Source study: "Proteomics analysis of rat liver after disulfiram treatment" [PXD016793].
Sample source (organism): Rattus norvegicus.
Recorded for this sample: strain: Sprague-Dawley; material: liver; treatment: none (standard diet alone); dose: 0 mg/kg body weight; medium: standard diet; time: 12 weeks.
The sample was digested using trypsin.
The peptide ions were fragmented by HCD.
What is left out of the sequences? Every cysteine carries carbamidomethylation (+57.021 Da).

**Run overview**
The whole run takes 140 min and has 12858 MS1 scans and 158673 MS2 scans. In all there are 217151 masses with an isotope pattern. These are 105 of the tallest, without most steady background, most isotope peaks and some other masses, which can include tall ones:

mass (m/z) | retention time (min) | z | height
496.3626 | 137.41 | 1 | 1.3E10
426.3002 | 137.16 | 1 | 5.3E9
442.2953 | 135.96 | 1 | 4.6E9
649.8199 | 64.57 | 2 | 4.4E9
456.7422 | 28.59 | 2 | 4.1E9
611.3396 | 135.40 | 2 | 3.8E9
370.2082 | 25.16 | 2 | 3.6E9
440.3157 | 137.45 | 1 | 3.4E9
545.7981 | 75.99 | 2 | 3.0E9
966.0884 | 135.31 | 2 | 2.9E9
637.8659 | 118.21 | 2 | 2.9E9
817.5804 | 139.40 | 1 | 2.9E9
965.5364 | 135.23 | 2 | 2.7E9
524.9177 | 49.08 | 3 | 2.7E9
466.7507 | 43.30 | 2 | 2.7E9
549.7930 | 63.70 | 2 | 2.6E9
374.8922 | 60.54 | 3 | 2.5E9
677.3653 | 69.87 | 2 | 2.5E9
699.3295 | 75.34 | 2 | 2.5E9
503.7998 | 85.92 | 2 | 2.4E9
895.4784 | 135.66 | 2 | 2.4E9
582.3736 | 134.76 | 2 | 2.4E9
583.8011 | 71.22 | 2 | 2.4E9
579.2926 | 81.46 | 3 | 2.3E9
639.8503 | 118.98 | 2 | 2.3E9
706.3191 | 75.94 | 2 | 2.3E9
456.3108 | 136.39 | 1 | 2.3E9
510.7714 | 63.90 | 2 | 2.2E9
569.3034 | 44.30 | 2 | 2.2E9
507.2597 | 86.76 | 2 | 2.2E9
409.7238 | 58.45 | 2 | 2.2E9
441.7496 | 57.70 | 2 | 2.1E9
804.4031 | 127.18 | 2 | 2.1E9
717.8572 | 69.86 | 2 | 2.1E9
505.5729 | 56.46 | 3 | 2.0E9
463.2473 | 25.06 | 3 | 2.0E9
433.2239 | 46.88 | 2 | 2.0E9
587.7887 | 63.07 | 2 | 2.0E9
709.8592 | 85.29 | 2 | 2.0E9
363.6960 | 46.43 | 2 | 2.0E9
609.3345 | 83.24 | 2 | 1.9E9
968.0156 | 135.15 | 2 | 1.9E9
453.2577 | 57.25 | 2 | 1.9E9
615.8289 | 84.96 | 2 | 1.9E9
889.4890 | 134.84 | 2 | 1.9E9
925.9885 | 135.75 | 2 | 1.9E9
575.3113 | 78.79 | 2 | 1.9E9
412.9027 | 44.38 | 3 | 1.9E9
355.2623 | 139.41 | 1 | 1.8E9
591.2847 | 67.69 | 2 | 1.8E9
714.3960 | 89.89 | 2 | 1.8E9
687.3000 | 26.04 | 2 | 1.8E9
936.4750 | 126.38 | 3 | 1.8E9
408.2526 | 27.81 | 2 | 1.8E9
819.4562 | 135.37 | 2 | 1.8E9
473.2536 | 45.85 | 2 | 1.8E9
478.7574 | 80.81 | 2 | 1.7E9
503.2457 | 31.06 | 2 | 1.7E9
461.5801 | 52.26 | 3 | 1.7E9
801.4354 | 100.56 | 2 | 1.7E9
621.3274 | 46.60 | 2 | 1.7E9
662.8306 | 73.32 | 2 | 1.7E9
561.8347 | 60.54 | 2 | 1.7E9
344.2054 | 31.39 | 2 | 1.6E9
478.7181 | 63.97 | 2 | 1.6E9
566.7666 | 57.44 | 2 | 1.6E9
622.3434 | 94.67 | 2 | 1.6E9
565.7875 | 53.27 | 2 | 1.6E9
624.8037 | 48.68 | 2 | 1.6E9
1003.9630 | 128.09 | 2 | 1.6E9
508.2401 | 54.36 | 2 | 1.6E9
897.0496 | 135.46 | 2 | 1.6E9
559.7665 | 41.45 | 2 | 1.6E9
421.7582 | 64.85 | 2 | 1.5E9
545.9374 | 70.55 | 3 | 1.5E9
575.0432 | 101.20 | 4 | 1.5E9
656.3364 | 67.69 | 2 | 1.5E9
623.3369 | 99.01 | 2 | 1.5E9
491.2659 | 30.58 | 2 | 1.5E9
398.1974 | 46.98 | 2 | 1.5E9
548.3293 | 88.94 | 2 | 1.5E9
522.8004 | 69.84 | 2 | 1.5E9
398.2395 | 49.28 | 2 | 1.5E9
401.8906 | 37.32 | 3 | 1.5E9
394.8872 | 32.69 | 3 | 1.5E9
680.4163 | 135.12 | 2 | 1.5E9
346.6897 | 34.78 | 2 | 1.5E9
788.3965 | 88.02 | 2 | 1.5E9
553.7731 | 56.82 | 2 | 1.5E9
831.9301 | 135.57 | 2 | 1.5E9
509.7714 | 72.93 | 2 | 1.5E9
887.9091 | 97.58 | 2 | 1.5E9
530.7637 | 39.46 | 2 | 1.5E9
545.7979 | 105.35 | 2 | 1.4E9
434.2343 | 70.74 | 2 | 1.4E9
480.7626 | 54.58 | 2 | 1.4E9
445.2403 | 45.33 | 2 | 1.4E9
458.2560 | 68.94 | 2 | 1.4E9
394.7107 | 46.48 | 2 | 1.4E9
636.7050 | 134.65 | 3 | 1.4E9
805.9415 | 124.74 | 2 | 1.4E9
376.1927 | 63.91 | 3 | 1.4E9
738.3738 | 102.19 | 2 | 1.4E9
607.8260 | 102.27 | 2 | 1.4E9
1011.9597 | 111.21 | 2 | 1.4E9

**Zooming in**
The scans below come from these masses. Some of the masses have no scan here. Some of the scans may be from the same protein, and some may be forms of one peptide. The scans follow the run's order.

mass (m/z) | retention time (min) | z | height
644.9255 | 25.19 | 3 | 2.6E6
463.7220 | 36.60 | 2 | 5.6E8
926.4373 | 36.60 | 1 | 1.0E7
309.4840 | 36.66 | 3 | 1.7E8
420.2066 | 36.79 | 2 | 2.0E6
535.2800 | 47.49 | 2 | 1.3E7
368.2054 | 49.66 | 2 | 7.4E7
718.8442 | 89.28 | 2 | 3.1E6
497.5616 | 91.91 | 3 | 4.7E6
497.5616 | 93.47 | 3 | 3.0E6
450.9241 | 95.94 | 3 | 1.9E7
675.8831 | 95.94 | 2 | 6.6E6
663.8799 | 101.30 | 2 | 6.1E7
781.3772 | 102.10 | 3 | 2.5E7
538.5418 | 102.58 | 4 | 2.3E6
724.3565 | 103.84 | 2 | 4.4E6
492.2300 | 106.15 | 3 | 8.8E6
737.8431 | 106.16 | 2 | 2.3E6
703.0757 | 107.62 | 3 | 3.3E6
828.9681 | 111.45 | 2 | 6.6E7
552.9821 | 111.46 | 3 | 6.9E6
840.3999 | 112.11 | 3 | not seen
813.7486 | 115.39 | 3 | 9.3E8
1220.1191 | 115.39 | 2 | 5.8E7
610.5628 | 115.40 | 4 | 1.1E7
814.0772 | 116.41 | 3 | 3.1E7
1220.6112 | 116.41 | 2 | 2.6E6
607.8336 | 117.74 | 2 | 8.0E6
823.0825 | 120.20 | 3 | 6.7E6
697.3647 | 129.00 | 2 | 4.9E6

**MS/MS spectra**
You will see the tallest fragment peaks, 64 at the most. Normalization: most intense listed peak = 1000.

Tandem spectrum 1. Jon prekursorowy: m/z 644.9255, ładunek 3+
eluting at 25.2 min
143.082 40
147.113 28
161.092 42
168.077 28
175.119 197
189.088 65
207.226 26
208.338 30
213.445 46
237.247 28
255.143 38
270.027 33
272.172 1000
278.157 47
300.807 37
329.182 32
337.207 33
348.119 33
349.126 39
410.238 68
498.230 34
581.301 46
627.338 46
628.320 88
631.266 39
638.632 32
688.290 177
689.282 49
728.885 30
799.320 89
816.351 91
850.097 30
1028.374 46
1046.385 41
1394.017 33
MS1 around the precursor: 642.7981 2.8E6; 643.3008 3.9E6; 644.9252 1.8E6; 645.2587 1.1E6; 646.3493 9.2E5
Leading candidate: STEAHDGTCSAQGDEDPR (confidence 0.90)
Explained peaks:
175.119 y1
272.172 y2
631.266 y5
688.290 y6
816.351 y7
189.088 b2
799.320 b8
1046.385 b10
255.143 y2-17
498.230 y4-18
1028.374 b10-18
161.092 a2

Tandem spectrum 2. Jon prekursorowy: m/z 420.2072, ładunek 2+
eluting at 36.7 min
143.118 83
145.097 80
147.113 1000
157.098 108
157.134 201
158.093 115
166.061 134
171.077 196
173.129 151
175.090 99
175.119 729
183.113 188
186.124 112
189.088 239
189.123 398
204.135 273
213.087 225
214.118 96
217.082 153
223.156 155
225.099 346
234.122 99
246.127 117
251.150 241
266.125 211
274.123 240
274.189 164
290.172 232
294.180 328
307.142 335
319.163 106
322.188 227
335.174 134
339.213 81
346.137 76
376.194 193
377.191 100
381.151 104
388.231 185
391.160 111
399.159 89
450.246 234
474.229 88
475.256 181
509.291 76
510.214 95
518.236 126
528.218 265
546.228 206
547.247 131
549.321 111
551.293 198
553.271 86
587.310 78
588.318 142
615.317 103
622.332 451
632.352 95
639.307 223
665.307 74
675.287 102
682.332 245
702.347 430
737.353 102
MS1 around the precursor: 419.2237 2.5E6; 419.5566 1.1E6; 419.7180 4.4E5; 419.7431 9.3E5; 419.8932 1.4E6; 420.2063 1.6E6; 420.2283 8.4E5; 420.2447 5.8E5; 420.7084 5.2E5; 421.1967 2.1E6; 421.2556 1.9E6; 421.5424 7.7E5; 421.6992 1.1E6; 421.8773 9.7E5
Leading candidate: HSSSFFK (confidence 0.98)
Explained peaks:
147.113 y1
294.180 y2
615.317 y5
702.347 y6
225.099 b2
399.159 b4
546.228 b5
381.151 b4-18
528.218 b5-18
675.287 b6-18
518.236 a5

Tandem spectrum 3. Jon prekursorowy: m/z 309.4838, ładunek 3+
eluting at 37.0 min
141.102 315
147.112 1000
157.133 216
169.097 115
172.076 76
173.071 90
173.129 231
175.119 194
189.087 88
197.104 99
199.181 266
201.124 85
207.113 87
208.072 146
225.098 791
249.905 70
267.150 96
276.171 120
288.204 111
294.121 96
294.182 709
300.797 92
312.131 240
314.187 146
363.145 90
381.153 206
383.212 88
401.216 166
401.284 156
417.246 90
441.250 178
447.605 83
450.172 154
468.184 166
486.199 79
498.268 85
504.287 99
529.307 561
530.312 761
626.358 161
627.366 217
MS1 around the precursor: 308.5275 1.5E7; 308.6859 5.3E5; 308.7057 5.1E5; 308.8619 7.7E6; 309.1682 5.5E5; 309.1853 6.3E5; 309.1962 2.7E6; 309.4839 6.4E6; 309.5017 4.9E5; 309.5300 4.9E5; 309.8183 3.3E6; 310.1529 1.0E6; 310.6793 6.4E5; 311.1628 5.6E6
Relative to scan 2, the neutral mass is about 87.03 Da heavier. Recurring here: that scan's y1 and y2. Moved by the same mass: scan 2's b2 to 312.131 (b3 here), b4 to 486.199 (b5 here).
Leading candidate: SHSSSFFK (confidence 0.99)
Explained peaks:
147.112 y1
294.182 y2
441.250 y3
225.098 b2
312.131 b3
486.199 b5
276.171 y2-18
294.121 b3-18
381.153 b4-18
468.184 b5-18
197.104 a2

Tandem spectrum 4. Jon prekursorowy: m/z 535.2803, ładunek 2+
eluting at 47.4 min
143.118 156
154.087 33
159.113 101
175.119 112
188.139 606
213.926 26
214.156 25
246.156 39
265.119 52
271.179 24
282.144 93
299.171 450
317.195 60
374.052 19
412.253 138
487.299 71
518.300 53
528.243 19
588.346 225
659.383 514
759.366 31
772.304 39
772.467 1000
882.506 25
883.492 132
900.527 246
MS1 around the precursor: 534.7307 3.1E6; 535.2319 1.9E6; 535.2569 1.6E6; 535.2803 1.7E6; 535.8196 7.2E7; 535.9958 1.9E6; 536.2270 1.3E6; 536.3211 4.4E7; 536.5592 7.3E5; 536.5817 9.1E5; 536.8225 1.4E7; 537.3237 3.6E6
Leading candidate: [+42.0106]-AAPEAWRAR (confidence 0.99)
Explained peaks:
175.119 y1
246.156 y2
282.144 b3

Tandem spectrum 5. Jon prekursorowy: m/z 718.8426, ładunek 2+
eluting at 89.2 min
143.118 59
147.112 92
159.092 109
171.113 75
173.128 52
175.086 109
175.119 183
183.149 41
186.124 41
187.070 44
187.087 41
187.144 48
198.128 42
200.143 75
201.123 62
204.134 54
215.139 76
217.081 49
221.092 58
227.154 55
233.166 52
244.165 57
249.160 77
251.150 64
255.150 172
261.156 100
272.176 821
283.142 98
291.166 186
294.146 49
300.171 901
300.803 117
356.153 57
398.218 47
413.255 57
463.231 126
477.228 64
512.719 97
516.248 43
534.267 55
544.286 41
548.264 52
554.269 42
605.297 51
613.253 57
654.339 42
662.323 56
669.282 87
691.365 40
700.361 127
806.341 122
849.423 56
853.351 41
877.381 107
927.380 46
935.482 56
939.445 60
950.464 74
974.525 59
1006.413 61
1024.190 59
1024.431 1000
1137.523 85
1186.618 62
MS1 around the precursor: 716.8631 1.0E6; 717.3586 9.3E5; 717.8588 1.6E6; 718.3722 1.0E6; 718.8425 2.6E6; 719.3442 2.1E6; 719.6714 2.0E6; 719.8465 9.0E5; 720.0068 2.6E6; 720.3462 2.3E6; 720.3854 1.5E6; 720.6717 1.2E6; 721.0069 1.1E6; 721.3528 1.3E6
Leading candidate: WLIPGQEQEHAE (confidence 0.70); else anything else (confidence 0.30)
Explained peaks:
356.153 y3
613.253 y5
927.380 y8
1024.431 y9
512.719 y9^2+
1137.523 y10
300.171 b2
413.255 b3
1006.413 y9-18
272.176 a2
283.142 int(PGQ)
669.282 int(PGQEQE)
159.092 immonium W

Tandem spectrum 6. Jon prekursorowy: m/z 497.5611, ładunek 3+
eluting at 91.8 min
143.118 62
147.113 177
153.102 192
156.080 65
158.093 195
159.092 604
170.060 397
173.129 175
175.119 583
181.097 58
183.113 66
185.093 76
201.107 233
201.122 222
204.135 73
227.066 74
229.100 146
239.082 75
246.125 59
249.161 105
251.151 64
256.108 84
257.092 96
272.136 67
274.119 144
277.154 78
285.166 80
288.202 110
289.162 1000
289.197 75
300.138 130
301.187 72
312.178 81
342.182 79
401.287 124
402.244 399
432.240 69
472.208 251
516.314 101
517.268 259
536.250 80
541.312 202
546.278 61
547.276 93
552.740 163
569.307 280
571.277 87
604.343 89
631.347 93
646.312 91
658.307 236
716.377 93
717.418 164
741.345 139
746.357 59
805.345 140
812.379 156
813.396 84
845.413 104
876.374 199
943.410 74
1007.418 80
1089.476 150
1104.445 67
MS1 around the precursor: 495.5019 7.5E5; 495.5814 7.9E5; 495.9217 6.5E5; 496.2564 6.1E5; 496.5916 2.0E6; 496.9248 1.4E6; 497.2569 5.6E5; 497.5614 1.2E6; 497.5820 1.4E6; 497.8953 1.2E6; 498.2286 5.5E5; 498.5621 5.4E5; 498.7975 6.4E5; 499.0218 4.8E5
Leading candidate: WSLPMAM[+15.9949]SVCHR (confidence 0.99)
Explained peaks:
175.119 y1
312.178 y2
472.208 y3
571.277 y4
658.307 y5
805.345 y6
876.374 y7
1007.418 y8
552.740 y9^2+
274.119 b2
158.093 y1-17
741.345 y6-64
812.379 y7-64
256.108 b2-18
246.125 a2
300.138 int(PMA)
342.182 int(LPM)
159.092 immonium W

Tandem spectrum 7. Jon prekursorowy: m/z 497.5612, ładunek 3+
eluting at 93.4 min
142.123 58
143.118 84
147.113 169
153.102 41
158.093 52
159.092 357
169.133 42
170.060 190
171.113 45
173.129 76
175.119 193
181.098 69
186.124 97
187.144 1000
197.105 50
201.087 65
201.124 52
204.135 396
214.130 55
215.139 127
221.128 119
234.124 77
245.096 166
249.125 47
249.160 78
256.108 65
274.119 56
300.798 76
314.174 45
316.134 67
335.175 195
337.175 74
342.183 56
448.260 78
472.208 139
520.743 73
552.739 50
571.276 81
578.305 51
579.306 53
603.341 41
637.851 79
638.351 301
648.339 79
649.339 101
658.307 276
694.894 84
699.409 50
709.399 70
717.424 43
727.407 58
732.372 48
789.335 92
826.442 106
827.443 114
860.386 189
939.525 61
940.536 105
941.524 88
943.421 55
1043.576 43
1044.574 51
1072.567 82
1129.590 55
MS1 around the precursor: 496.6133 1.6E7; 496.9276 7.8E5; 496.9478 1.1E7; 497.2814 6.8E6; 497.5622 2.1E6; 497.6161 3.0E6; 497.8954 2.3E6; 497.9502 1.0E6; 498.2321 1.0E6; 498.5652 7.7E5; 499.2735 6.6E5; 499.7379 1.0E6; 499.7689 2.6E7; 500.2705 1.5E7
Same precursor as scan 6, but 2 min later. A modification may sit on another residue here, which would move the fragments between the two sites. Shared peaks include that scan's b2, y1, y3, y4, y5 and y9^2+.
Leading candidate: WSLPM[+15.9949]AMSVCHR (confidence 0.99)
Explained peaks:
175.119 y1
472.208 y3
571.276 y4
658.307 y5
860.386 y7
552.739 y9^2+
274.119 b2
158.093 y1-17
943.421 y8-64
520.743 y9-64^2+
256.108 b2-18
316.134 int(PM[+15.9949]A)
159.092 immonium W
Another precursor seems to contribute: TLGRPTTLAEIMGK, 3+, precursor 496.61. Ions: y1 147.113, y2 204.135, b2 215.139, y3 335.175, y4 448.260, y6 648.339, b7 727.407

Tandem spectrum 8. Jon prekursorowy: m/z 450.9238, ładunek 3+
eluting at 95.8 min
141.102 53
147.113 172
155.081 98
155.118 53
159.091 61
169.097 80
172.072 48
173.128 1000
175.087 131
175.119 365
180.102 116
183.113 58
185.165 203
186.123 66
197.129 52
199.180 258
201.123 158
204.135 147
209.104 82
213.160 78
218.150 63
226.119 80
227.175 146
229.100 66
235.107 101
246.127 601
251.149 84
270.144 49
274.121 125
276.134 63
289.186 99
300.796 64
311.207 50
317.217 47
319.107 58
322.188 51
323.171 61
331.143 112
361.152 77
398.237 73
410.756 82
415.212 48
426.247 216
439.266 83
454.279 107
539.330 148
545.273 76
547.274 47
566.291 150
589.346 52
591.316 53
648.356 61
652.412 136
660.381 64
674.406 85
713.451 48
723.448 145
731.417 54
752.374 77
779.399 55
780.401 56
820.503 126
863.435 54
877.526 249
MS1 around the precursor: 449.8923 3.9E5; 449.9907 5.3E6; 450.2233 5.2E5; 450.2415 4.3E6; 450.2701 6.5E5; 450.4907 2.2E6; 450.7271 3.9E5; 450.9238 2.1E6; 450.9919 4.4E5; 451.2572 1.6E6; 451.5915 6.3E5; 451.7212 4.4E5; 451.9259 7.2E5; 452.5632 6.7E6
Leading candidate: SLCLGPALIHAAK (confidence 0.99)
Explained peaks:
147.113 y1
218.150 y2
289.186 y3
426.247 y4
539.330 y5
652.412 y6
723.448 y7
820.503 y8
410.756 y8^2+
877.526 y9
439.266 y9^2+
201.123 b2
361.152 b3
183.113 b2-18
173.128 a2
226.119 int(GPA)
322.188 int(IHA)
331.143 int(CLG)
Another precursor seems to contribute: LLGNM[+15.9949]IVIM[+15.9949]MGHHLGK, 4+, precursor 449.74. Ions: y2 204.135, b2 227.175, y3 317.217, b4 398.237, y4 454.279, b5 545.273, y6 648.356, y7 779.399

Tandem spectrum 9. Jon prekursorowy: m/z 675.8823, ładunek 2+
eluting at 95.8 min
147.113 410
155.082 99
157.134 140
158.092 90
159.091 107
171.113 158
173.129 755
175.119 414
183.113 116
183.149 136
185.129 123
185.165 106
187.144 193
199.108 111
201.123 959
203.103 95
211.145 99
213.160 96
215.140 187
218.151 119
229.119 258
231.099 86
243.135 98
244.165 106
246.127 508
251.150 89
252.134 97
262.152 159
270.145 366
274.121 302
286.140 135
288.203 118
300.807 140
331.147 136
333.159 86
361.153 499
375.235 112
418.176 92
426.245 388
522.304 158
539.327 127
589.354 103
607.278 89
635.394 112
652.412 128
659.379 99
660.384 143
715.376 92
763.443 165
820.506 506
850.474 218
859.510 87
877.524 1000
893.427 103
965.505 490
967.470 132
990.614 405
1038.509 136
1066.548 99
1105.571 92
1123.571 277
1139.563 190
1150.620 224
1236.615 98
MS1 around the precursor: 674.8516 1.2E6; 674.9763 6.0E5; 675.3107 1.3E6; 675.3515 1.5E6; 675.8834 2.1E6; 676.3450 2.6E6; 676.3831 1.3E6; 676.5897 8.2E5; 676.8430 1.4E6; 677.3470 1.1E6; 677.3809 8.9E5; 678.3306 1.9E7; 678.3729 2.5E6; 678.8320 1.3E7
The same neutral mass as scan 8, in a different charge state and at about the same time. Recurring here: that scan's b3, y1, y2, y4, y5, y6, y8 and y9.
Leading candidate: SLCLGPALIHAAK (confidence 0.99)
Explained peaks:
147.113 y1
218.151 y2
426.245 y4
539.327 y5
652.412 y6
820.506 y8
877.524 y9
990.614 y10
1150.620 y11
201.123 b2
361.153 b3
522.304 y5-17
635.394 y6-17
183.113 b2-18
173.129 a2
333.159 a3
155.082 int(GP)
157.134 int(AL-28)
171.113 int(LG)
185.129 int(AL)
246.127 int(LC-28)
251.150 int(IH)
274.121 int(LC)

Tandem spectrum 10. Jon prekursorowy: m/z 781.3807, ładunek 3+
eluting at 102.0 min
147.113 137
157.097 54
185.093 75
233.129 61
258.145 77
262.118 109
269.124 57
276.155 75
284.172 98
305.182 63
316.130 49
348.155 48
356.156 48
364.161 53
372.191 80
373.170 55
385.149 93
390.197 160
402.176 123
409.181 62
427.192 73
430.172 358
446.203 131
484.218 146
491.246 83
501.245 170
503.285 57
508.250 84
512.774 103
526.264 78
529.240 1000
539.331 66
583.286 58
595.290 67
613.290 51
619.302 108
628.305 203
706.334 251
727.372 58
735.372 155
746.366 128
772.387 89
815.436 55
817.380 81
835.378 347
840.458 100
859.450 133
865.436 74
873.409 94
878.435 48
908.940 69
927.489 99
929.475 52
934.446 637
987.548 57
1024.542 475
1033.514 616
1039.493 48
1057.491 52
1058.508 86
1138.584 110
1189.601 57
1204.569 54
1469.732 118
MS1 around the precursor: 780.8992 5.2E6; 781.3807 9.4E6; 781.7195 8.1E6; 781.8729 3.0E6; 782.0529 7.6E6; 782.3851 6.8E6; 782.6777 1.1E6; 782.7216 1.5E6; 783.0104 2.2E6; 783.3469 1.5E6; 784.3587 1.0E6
Leading candidate: GGPGSAVSPYPSFNPSSDVAALHK (confidence 0.90)
Explained peaks:
147.113 y1
284.172 y2
539.331 y5
840.458 y8
927.489 y9
1024.542 y10
512.774 y10^2+
1138.584 y11
1469.732 y14
735.372 y14^2+
865.436 y16^2+
908.940 y17^2+
269.124 b4
356.156 b5
427.192 b6
526.264 b7
613.290 b8
873.409 b10
1057.491 b12
1204.569 b13
409.181 b6-18
508.250 b7-18
595.290 b8-18
1039.493 b12-18
258.145 int(SAV)
348.155 int(SPY)
373.170 int(SDVA)
446.203 int(PSFN)

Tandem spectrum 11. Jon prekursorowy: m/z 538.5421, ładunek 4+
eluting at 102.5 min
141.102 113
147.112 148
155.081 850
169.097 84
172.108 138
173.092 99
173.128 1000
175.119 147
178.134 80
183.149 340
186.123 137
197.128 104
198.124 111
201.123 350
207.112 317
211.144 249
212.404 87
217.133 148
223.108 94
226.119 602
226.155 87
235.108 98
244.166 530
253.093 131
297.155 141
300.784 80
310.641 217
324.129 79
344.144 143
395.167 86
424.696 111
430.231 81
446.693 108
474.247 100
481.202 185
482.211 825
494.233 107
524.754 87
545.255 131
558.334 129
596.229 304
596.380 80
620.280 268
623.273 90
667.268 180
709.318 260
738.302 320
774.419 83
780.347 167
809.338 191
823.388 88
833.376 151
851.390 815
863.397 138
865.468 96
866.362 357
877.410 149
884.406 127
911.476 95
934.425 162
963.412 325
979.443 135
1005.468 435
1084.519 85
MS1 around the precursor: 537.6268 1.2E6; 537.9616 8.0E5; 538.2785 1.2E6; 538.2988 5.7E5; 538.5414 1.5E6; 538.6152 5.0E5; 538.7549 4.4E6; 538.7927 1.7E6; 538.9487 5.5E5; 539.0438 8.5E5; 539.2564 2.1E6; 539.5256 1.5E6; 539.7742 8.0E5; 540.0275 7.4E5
Leading candidate: unknown

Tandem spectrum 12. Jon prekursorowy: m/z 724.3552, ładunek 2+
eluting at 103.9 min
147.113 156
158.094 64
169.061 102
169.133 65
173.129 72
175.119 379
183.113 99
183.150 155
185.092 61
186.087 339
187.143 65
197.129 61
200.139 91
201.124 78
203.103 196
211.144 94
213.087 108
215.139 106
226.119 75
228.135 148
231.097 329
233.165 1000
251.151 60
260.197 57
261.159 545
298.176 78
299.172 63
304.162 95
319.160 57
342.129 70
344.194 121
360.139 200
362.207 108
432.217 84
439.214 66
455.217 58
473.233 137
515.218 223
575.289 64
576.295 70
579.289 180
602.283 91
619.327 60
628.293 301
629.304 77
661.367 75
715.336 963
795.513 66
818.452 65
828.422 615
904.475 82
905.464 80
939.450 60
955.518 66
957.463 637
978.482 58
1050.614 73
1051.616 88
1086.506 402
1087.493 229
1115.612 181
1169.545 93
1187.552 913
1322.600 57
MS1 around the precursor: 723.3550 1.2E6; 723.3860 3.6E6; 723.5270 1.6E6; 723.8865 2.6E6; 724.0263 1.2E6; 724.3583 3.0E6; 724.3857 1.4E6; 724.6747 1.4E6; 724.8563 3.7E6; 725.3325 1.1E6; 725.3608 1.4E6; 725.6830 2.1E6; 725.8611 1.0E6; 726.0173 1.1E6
Leading candidate: FLTEELSLDQD[-18.0106]R (confidence 0.45); else FLTEELSLD[-18.0106]QDR (confidence 0.45)
The peaks do not settle the modification site.
Explained peaks (best match):
175.119 y1
515.218 y4
715.336 y6
828.422 y7
957.463 y8
1086.506 y9
1187.552 y10
261.159 b2
362.207 b3
158.094 y1-17
939.450 y8-18
1169.545 y10-18
344.194 b3-18
602.283 b5-18
233.165 a2
173.129 int(LS-28)
183.113 int(LS-18)
187.143 int(LT-28)
197.129 int(LT-18)
201.124 int(LS)
203.103 int(TE-28)
213.087 int(TE-18)
215.139 int(LT)
231.097 int(TE)
342.129 int(TEE-18)
360.139 int(TEE)

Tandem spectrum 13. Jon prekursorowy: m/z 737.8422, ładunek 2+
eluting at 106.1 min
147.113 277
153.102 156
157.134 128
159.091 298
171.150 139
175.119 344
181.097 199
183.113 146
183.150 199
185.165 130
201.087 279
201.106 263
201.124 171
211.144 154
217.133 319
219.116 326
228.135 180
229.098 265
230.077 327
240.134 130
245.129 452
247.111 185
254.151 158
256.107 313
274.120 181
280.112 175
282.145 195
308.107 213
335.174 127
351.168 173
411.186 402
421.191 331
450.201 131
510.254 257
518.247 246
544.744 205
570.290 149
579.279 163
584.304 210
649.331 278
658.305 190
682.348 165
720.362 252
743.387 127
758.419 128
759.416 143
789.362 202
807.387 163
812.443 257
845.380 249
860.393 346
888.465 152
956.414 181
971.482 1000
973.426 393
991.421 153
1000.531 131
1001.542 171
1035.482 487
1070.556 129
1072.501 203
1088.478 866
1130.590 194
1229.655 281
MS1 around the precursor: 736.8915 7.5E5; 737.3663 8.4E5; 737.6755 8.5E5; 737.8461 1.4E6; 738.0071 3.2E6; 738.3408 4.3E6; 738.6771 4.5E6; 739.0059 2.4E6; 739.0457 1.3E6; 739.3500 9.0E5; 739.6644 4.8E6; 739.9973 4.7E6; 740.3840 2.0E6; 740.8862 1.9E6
Relative to scan 6, this peptide measures about 15.99 Da lighter. Shared peaks include that scan's b2, y1 and y5. Shifted by that mass, divided by the ion's charge: that scan's y6 to 789.362, y7 to 860.393, y8 to 991.421, y9^2+ to 544.744.
Leading candidate: WSLPMAMSVCHR (confidence 0.99)
Explained peaks:
175.119 y1
658.305 y5
789.362 y6
860.393 y7
991.421 y8
1088.478 y9
544.744 y9^2+
274.120 b2
973.426 y8-18
256.107 b2-18
159.091 immonium W

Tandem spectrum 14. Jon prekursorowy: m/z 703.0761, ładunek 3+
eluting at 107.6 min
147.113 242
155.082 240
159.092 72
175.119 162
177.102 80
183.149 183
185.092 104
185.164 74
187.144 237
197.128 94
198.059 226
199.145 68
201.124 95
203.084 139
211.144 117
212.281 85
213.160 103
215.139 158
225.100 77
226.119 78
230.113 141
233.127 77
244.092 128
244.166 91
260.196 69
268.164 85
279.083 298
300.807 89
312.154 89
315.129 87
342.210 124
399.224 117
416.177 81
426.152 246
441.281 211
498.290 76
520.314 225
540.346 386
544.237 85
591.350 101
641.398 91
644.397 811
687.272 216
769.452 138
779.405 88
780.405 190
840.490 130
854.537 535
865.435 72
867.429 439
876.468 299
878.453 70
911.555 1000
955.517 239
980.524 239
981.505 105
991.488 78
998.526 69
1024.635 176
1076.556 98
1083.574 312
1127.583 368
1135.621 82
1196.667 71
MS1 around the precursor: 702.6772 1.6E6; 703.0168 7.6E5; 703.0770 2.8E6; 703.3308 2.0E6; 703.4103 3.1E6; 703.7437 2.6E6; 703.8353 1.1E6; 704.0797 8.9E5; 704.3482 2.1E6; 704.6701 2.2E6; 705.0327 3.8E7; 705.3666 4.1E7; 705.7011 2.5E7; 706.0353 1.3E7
Leading candidate: KNVVVTQADQLGPLPSTLVK (confidence 0.99)
Explained peaks:
147.113 y1
644.397 y6
854.537 y8
911.555 y9
1024.635 y10
342.210 b3
441.281 b4
540.346 b5
641.398 b6
769.452 b7
840.490 b8
955.517 b9
1083.574 b10
1196.667 b11
226.119 b2-17
155.082 int(GP)
183.149 int(PL-28)
185.092 int(PS)
185.164 int(LV-28)
187.144 int(TL-28)
197.128 int(TL-18)
199.145 int(VV)
201.124 int(VT)
211.144 int(PL)
213.160 int(LV)
215.139 int(TL)
230.113 int(TQ)
244.092 int(DQ)
268.164 int(LGP)
315.129 int(QAD)
399.224 int(LPST)
416.177 int(TQAD)
498.290 int(PSTLV)

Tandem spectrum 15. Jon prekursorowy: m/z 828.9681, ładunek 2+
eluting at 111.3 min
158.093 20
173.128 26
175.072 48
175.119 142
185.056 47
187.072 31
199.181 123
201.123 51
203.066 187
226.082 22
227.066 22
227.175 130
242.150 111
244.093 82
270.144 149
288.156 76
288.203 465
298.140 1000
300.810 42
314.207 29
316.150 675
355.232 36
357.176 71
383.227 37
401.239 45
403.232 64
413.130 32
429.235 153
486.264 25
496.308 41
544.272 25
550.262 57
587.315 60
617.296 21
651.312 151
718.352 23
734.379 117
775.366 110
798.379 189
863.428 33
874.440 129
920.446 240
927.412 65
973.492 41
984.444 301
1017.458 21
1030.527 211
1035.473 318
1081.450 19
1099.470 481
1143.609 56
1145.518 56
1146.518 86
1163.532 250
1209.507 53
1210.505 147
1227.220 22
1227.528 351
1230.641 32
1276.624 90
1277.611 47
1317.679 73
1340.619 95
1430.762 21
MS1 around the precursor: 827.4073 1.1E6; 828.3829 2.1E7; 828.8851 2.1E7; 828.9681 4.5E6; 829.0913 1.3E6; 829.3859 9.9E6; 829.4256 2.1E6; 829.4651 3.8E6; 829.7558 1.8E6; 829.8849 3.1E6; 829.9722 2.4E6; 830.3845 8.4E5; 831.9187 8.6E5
Leading candidate: LLISSIGVVGTAEQNR (confidence 0.90)
Explained peaks:
175.119 y1
617.296 y5
718.352 y6
775.366 y7
874.440 y8
973.492 y9
1030.527 y10
1143.609 y11
1230.641 y12
1317.679 y13
1430.762 y14
227.175 b2
158.093 y1-17
496.308 b5-18
199.181 a2

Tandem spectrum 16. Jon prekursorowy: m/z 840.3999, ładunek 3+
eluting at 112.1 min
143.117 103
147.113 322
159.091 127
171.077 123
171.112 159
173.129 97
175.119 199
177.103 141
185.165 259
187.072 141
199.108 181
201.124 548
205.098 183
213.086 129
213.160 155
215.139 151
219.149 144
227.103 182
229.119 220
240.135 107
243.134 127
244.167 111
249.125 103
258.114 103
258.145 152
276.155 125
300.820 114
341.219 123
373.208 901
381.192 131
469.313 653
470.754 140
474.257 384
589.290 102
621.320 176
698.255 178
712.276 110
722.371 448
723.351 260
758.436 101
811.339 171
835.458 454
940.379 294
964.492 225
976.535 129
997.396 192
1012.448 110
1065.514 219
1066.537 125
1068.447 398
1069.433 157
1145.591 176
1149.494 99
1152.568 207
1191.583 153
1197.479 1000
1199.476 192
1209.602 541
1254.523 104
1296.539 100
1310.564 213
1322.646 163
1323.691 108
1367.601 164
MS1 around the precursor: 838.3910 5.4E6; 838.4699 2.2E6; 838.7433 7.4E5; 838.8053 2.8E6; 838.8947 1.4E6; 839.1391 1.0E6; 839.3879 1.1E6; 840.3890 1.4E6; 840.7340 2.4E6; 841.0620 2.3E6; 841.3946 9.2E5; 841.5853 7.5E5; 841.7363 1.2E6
Leading candidate: DLCDGHLEGAEIGSTEITFTPEK (confidence 0.90)
Explained peaks:
147.113 y1
276.155 y2
373.208 y3
474.257 y4
621.320 y5
722.371 y6
835.458 y7
964.492 y8
1152.568 y10
1209.602 y11
229.119 b2
698.255 b6
811.339 b7
940.379 b8
997.396 b9
1068.447 b10
1197.479 b11
1310.564 b12
1367.601 b13
258.145 y2-18
1191.583 y11-18
201.124 a2
143.117 int(IG-28)
171.112 int(IG)
187.072 int(EG)
199.108 int(TP)
215.139 int(IT)
227.103 int(PE)
243.134 int(LE)
249.125 int(TF)

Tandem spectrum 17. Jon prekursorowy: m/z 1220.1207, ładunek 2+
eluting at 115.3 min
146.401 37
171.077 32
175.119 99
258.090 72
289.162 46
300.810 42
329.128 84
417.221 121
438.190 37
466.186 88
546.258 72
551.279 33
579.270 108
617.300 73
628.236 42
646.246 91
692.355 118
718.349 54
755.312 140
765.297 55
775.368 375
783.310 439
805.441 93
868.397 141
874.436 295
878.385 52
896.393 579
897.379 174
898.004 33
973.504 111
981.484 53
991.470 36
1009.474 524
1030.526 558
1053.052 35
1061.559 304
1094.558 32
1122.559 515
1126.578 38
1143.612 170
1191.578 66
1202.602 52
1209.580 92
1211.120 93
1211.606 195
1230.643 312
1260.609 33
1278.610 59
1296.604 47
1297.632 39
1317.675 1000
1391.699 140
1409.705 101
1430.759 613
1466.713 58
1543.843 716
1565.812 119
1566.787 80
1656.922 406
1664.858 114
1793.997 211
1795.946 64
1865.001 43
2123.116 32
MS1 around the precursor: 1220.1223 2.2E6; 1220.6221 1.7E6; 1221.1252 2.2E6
Relative to scan 15, the neutral mass is about 782.31 Da heavier. The peaks in common include that scan's y7, y8, y9, y10, y11, y12, y13 and y14. Shifted by that mass: that scan's b2 to 1009.474 (b9 here).
Leading candidate: STEPCAHLLISSIGVVGTAEQNR (confidence 0.99)
Explained peaks:
175.119 y1
289.162 y2
417.221 y3
546.258 y4
617.300 y5
718.349 y6
775.368 y7
874.436 y8
973.504 y9
1030.526 y10
1143.612 y11
1230.643 y12
1317.675 y13
1430.759 y14
1543.843 y15
1656.922 y16
1793.997 y17
1865.001 y18
1061.559 y20^2+
646.246 b6
783.310 b7
896.393 b8
1009.474 b9
1122.559 b10
1209.580 b11
1409.705 b13
1466.713 b14
1565.812 b15
1664.858 b16
1126.578 y11-17
1053.052 y20-17^2+
171.077 b2-18
628.236 b6-18
765.297 b7-18
878.385 b8-18
991.470 b9-18
1191.578 b11-18
1278.610 b12-18
1391.699 b13-18
755.312 a7
868.397 a8
981.484 a9
1094.558 a10
1211.120 parent-18^2+
1211.606 parent-17^2+
258.090 int(PC)
329.128 int(PCA)
466.186 int(PCAH)
579.270 int(PCAHL)
692.355 int(PCAHLL)

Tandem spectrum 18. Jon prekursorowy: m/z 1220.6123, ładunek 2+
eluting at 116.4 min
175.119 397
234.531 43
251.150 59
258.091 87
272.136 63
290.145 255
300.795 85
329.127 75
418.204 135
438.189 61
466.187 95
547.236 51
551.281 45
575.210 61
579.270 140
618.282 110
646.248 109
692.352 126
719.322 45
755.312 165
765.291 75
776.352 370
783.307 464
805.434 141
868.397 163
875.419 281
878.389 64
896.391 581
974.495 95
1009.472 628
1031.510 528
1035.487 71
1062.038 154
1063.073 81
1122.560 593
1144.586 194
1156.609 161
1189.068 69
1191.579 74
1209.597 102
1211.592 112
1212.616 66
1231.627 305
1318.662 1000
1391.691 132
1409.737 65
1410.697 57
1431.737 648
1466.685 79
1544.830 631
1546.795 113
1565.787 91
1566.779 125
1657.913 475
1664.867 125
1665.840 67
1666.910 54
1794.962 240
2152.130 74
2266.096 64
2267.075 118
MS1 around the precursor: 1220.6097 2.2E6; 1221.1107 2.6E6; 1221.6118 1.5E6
Against scan 17, this peptide measures about 0.98 Da heavier. Recurring here: scan 17's b7, b8, b9, b10, b11, b15, b16 and y1. Shifted by that mass: scan 17's y2 to 290.145, y3 to 418.204, y5 to 618.282, y6 to 719.322, y7 to 776.352.
Leading candidate: STEPCAHLLISSIGVVGTAEQN[+0.9840]R (confidence 0.98)
Explained peaks:
175.119 y1
290.145 y2
418.204 y3
618.282 y5
719.322 y6
776.352 y7
875.419 y8
974.495 y9
1031.510 y10
1144.586 y11
1231.627 y12
1318.662 y13
1431.737 y14
1544.830 y15
1657.913 y16
1794.962 y17
1062.038 y20^2+
575.210 b5
646.248 b6
783.307 b7
896.391 b8
1009.472 b9
1122.560 b10
1209.597 b11
1565.787 b15
1664.867 b16
2266.096 b22
272.136 y2-18
765.291 b7-18
878.389 b8-18
1191.579 b11-18
1391.691 b13-18
755.312 a7
868.397 a8
1211.592 parent-18^2+
251.150 int(HL)
258.091 int(PC)
329.127 int(PCA)
466.187 int(PCAH)
579.270 int(PCAHL)
692.352 int(PCAHLL)
1566.779 b15 iso1

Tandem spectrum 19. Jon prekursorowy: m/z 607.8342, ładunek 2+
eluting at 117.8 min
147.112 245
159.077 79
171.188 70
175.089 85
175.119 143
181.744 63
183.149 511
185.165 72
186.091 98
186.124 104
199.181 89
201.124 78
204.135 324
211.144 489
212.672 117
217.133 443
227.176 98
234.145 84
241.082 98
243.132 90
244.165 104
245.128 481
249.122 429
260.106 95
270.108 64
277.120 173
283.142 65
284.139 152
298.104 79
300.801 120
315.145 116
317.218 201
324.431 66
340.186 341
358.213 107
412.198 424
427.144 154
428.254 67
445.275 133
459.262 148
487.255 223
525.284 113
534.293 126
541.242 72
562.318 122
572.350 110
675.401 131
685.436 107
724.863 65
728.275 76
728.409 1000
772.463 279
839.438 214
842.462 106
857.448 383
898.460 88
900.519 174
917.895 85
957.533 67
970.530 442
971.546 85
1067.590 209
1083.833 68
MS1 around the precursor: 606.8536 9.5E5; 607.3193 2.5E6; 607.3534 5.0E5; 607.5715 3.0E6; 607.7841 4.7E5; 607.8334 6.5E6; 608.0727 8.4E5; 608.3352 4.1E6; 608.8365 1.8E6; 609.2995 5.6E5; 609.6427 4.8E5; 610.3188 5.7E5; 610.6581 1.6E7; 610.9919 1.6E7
Leading candidate: FPLEPWQIGK (confidence 0.99)
Explained peaks:
147.112 y1
204.135 y2
317.218 y3
445.275 y4
728.409 y6
857.448 y7
970.530 y8
1067.590 y9
534.293 y9^2+
245.128 b2
358.213 b3
487.255 b4
898.460 b7
186.124 y2-18
428.254 y4-17
839.438 y7-18
525.284 y9-18^2+
217.133 a2
459.262 a4
183.149 int(PL-28)
211.144 int(PL)
243.132 int(LE)
284.139 int(PW)
315.145 int(WQ)
340.186 int(PLE)
412.198 int(PWQ)
541.242 int(EPWQ)

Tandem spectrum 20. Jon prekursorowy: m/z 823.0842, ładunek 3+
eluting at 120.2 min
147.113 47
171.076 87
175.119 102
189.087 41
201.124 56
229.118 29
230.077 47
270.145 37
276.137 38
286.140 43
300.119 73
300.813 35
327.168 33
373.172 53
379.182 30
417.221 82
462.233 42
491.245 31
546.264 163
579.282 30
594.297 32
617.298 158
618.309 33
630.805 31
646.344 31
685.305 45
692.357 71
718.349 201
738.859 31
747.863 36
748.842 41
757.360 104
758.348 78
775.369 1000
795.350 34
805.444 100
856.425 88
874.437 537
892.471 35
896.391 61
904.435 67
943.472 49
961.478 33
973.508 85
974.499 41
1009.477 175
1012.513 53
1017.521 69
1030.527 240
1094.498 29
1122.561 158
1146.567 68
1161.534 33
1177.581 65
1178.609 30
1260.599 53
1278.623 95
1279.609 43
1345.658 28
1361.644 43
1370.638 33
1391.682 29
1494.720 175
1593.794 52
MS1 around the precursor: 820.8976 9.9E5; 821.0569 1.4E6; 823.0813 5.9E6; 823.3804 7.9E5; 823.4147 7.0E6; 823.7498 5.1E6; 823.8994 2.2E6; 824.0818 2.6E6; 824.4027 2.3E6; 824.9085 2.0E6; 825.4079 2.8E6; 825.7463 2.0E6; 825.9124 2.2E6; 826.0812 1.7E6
Leading candidate: STEPCAHLLISS[+27.9949]IGVVGTAEQNR (confidence 0.40); else STEPCAHLLIS[+27.9949]SIGVVGTAEQNR (confidence 0.40); else anything else (confidence 0.20)
The peaks do not settle the modification site.
Explained peaks (best match):
175.119 y1
417.221 y3
546.264 y4
617.298 y5
718.349 y6
775.369 y7
874.437 y8
973.508 y9
1030.527 y10
1345.658 y13
189.087 b2
896.391 b8
1009.477 b9
1122.561 b10
1494.720 b14
747.863 b14^2+
1593.794 b15
961.478 b19^2+
757.360 y7-18
758.348 y7-17
379.182 y7-18^2+
856.425 y8-18
1012.513 y10-18
171.076 b2-18
300.119 b3-18
738.859 b14-18^2+
201.124 int(IS)
229.118 int(S[+27.9949]I)
286.140 int(S[+27.9949]IG)
373.172 int(SS[+27.9949]IG)
692.357 int(PCAHLL)

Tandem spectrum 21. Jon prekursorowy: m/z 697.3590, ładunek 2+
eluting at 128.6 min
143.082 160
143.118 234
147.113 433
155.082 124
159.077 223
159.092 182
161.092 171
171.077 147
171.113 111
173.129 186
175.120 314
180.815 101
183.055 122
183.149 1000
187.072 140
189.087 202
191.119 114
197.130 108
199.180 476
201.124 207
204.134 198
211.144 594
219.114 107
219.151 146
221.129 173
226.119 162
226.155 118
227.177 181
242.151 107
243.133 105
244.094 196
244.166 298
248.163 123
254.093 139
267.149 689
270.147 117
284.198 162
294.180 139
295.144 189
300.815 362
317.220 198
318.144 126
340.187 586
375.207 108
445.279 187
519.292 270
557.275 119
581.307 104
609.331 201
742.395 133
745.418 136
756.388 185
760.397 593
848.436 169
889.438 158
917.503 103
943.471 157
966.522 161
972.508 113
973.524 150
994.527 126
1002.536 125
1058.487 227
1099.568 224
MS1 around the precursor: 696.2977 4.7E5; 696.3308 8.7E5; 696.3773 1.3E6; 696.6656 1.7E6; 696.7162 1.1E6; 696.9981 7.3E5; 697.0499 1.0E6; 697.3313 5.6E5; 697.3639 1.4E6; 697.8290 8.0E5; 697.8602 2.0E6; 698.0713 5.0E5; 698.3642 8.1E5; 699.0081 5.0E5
Against scan 19, the neutral mass is about 179.05 Da heavier. The peaks in common include scan 19's y1, y2, y3 and y4.
Leading candidate: FFPLEPW[+31.9898]QIGK (confidence 0.90)
Explained peaks:
147.113 y1
204.134 y2
317.220 y3
445.279 y4
760.397 y6
889.438 y7
1002.536 y8
1099.568 y9
295.144 b2
267.149 a2
340.187 int(PLE)
557.275 int(PW[+31.9898]QI)
159.092 immonium W

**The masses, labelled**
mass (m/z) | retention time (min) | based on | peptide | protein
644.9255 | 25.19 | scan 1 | STEAHDGTCSAQGDEDPR | Txndc15
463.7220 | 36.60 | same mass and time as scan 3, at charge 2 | SHSSSFFK | Ddt
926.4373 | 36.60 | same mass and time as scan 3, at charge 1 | SHSSSFFK | Ddt
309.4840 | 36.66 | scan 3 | SHSSSFFK | Ddt
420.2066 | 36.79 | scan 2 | HSSSFFK | Ddt
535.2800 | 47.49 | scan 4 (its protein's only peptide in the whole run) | [+42.0106]-AAPEAWRAR | Lrrc41 (rests on one peptide)
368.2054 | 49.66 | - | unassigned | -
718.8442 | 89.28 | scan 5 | WLIPGQEQEHAE (uncertain) | Txndc15, if the peptide is right
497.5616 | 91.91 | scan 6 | WSLPMAM[+15.9949]SVCHR | Sdhc
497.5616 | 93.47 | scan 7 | WSLPM[+15.9949]AMSVCHR | Sdhc
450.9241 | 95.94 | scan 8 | SLCLGPALIHAAK | Sdhc
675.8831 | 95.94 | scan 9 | SLCLGPALIHAAK | Sdhc
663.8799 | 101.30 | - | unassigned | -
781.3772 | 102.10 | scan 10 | GGPGSAVSPYPSFNPSSDVAALHK | Anxa1
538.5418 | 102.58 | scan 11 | unassigned | -
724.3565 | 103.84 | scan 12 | FLTEELSLDQD[-18.0106]R (site uncertain) | Ddt
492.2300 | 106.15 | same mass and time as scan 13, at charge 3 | WSLPMAMSVCHR | Sdhc
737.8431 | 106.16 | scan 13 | WSLPMAMSVCHR | Sdhc
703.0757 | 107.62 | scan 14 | KNVVVTQADQLGPLPSTLVK | Txndc15
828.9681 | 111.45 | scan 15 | LLISSIGVVGTAEQNR | Ddt
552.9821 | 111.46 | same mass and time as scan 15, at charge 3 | LLISSIGVVGTAEQNR | Ddt
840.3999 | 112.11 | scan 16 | DLCDGHLEGAEIGSTEITFTPEK | Rtca
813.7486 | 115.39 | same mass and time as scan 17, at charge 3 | STEPCAHLLISSIGVVGTAEQNR | Ddt
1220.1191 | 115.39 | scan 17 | STEPCAHLLISSIGVVGTAEQNR | Ddt
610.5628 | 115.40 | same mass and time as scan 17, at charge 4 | STEPCAHLLISSIGVVGTAEQNR | Ddt
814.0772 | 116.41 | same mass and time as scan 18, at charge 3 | STEPCAHLLISSIGVVGTAEQN[+0.9840]R | Ddt
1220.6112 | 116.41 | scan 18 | STEPCAHLLISSIGVVGTAEQN[+0.9840]R | Ddt
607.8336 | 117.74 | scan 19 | FPLEPWQIGK | Ddt
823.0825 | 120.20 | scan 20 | STEPCAHLLISS[+27.9949]IGVVGTAEQNR (site uncertain) | Ddt
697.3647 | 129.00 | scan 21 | FFPLEPW[+31.9898]QIGK | Ddt

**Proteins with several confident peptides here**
- Scans 1 and 14: 2 peptides of Thioredoxin domain-containing protein 15 (Txndc15, Q5BJT4). These scans cover residues 90-107 and 284-303 of its 343 residues. Scan 5 may belong here too.
- Scans 2, 3, 12, 15, 17, 18, 19, 20 and 21: 7 peptides of D-dopachrome decarboxylase (Ddt, P80254). These scans cover residues 53-95 and 100-110 of its 118 residues.
- Scans 6, 7, 8, 9 and 13: 2 peptides of Succinate dehydrogenase cytochrome b560 subunit, mitochondrial (Sdhc, F7FI92). These scans cover residues 61-72 and 105-117 of its 169 residues.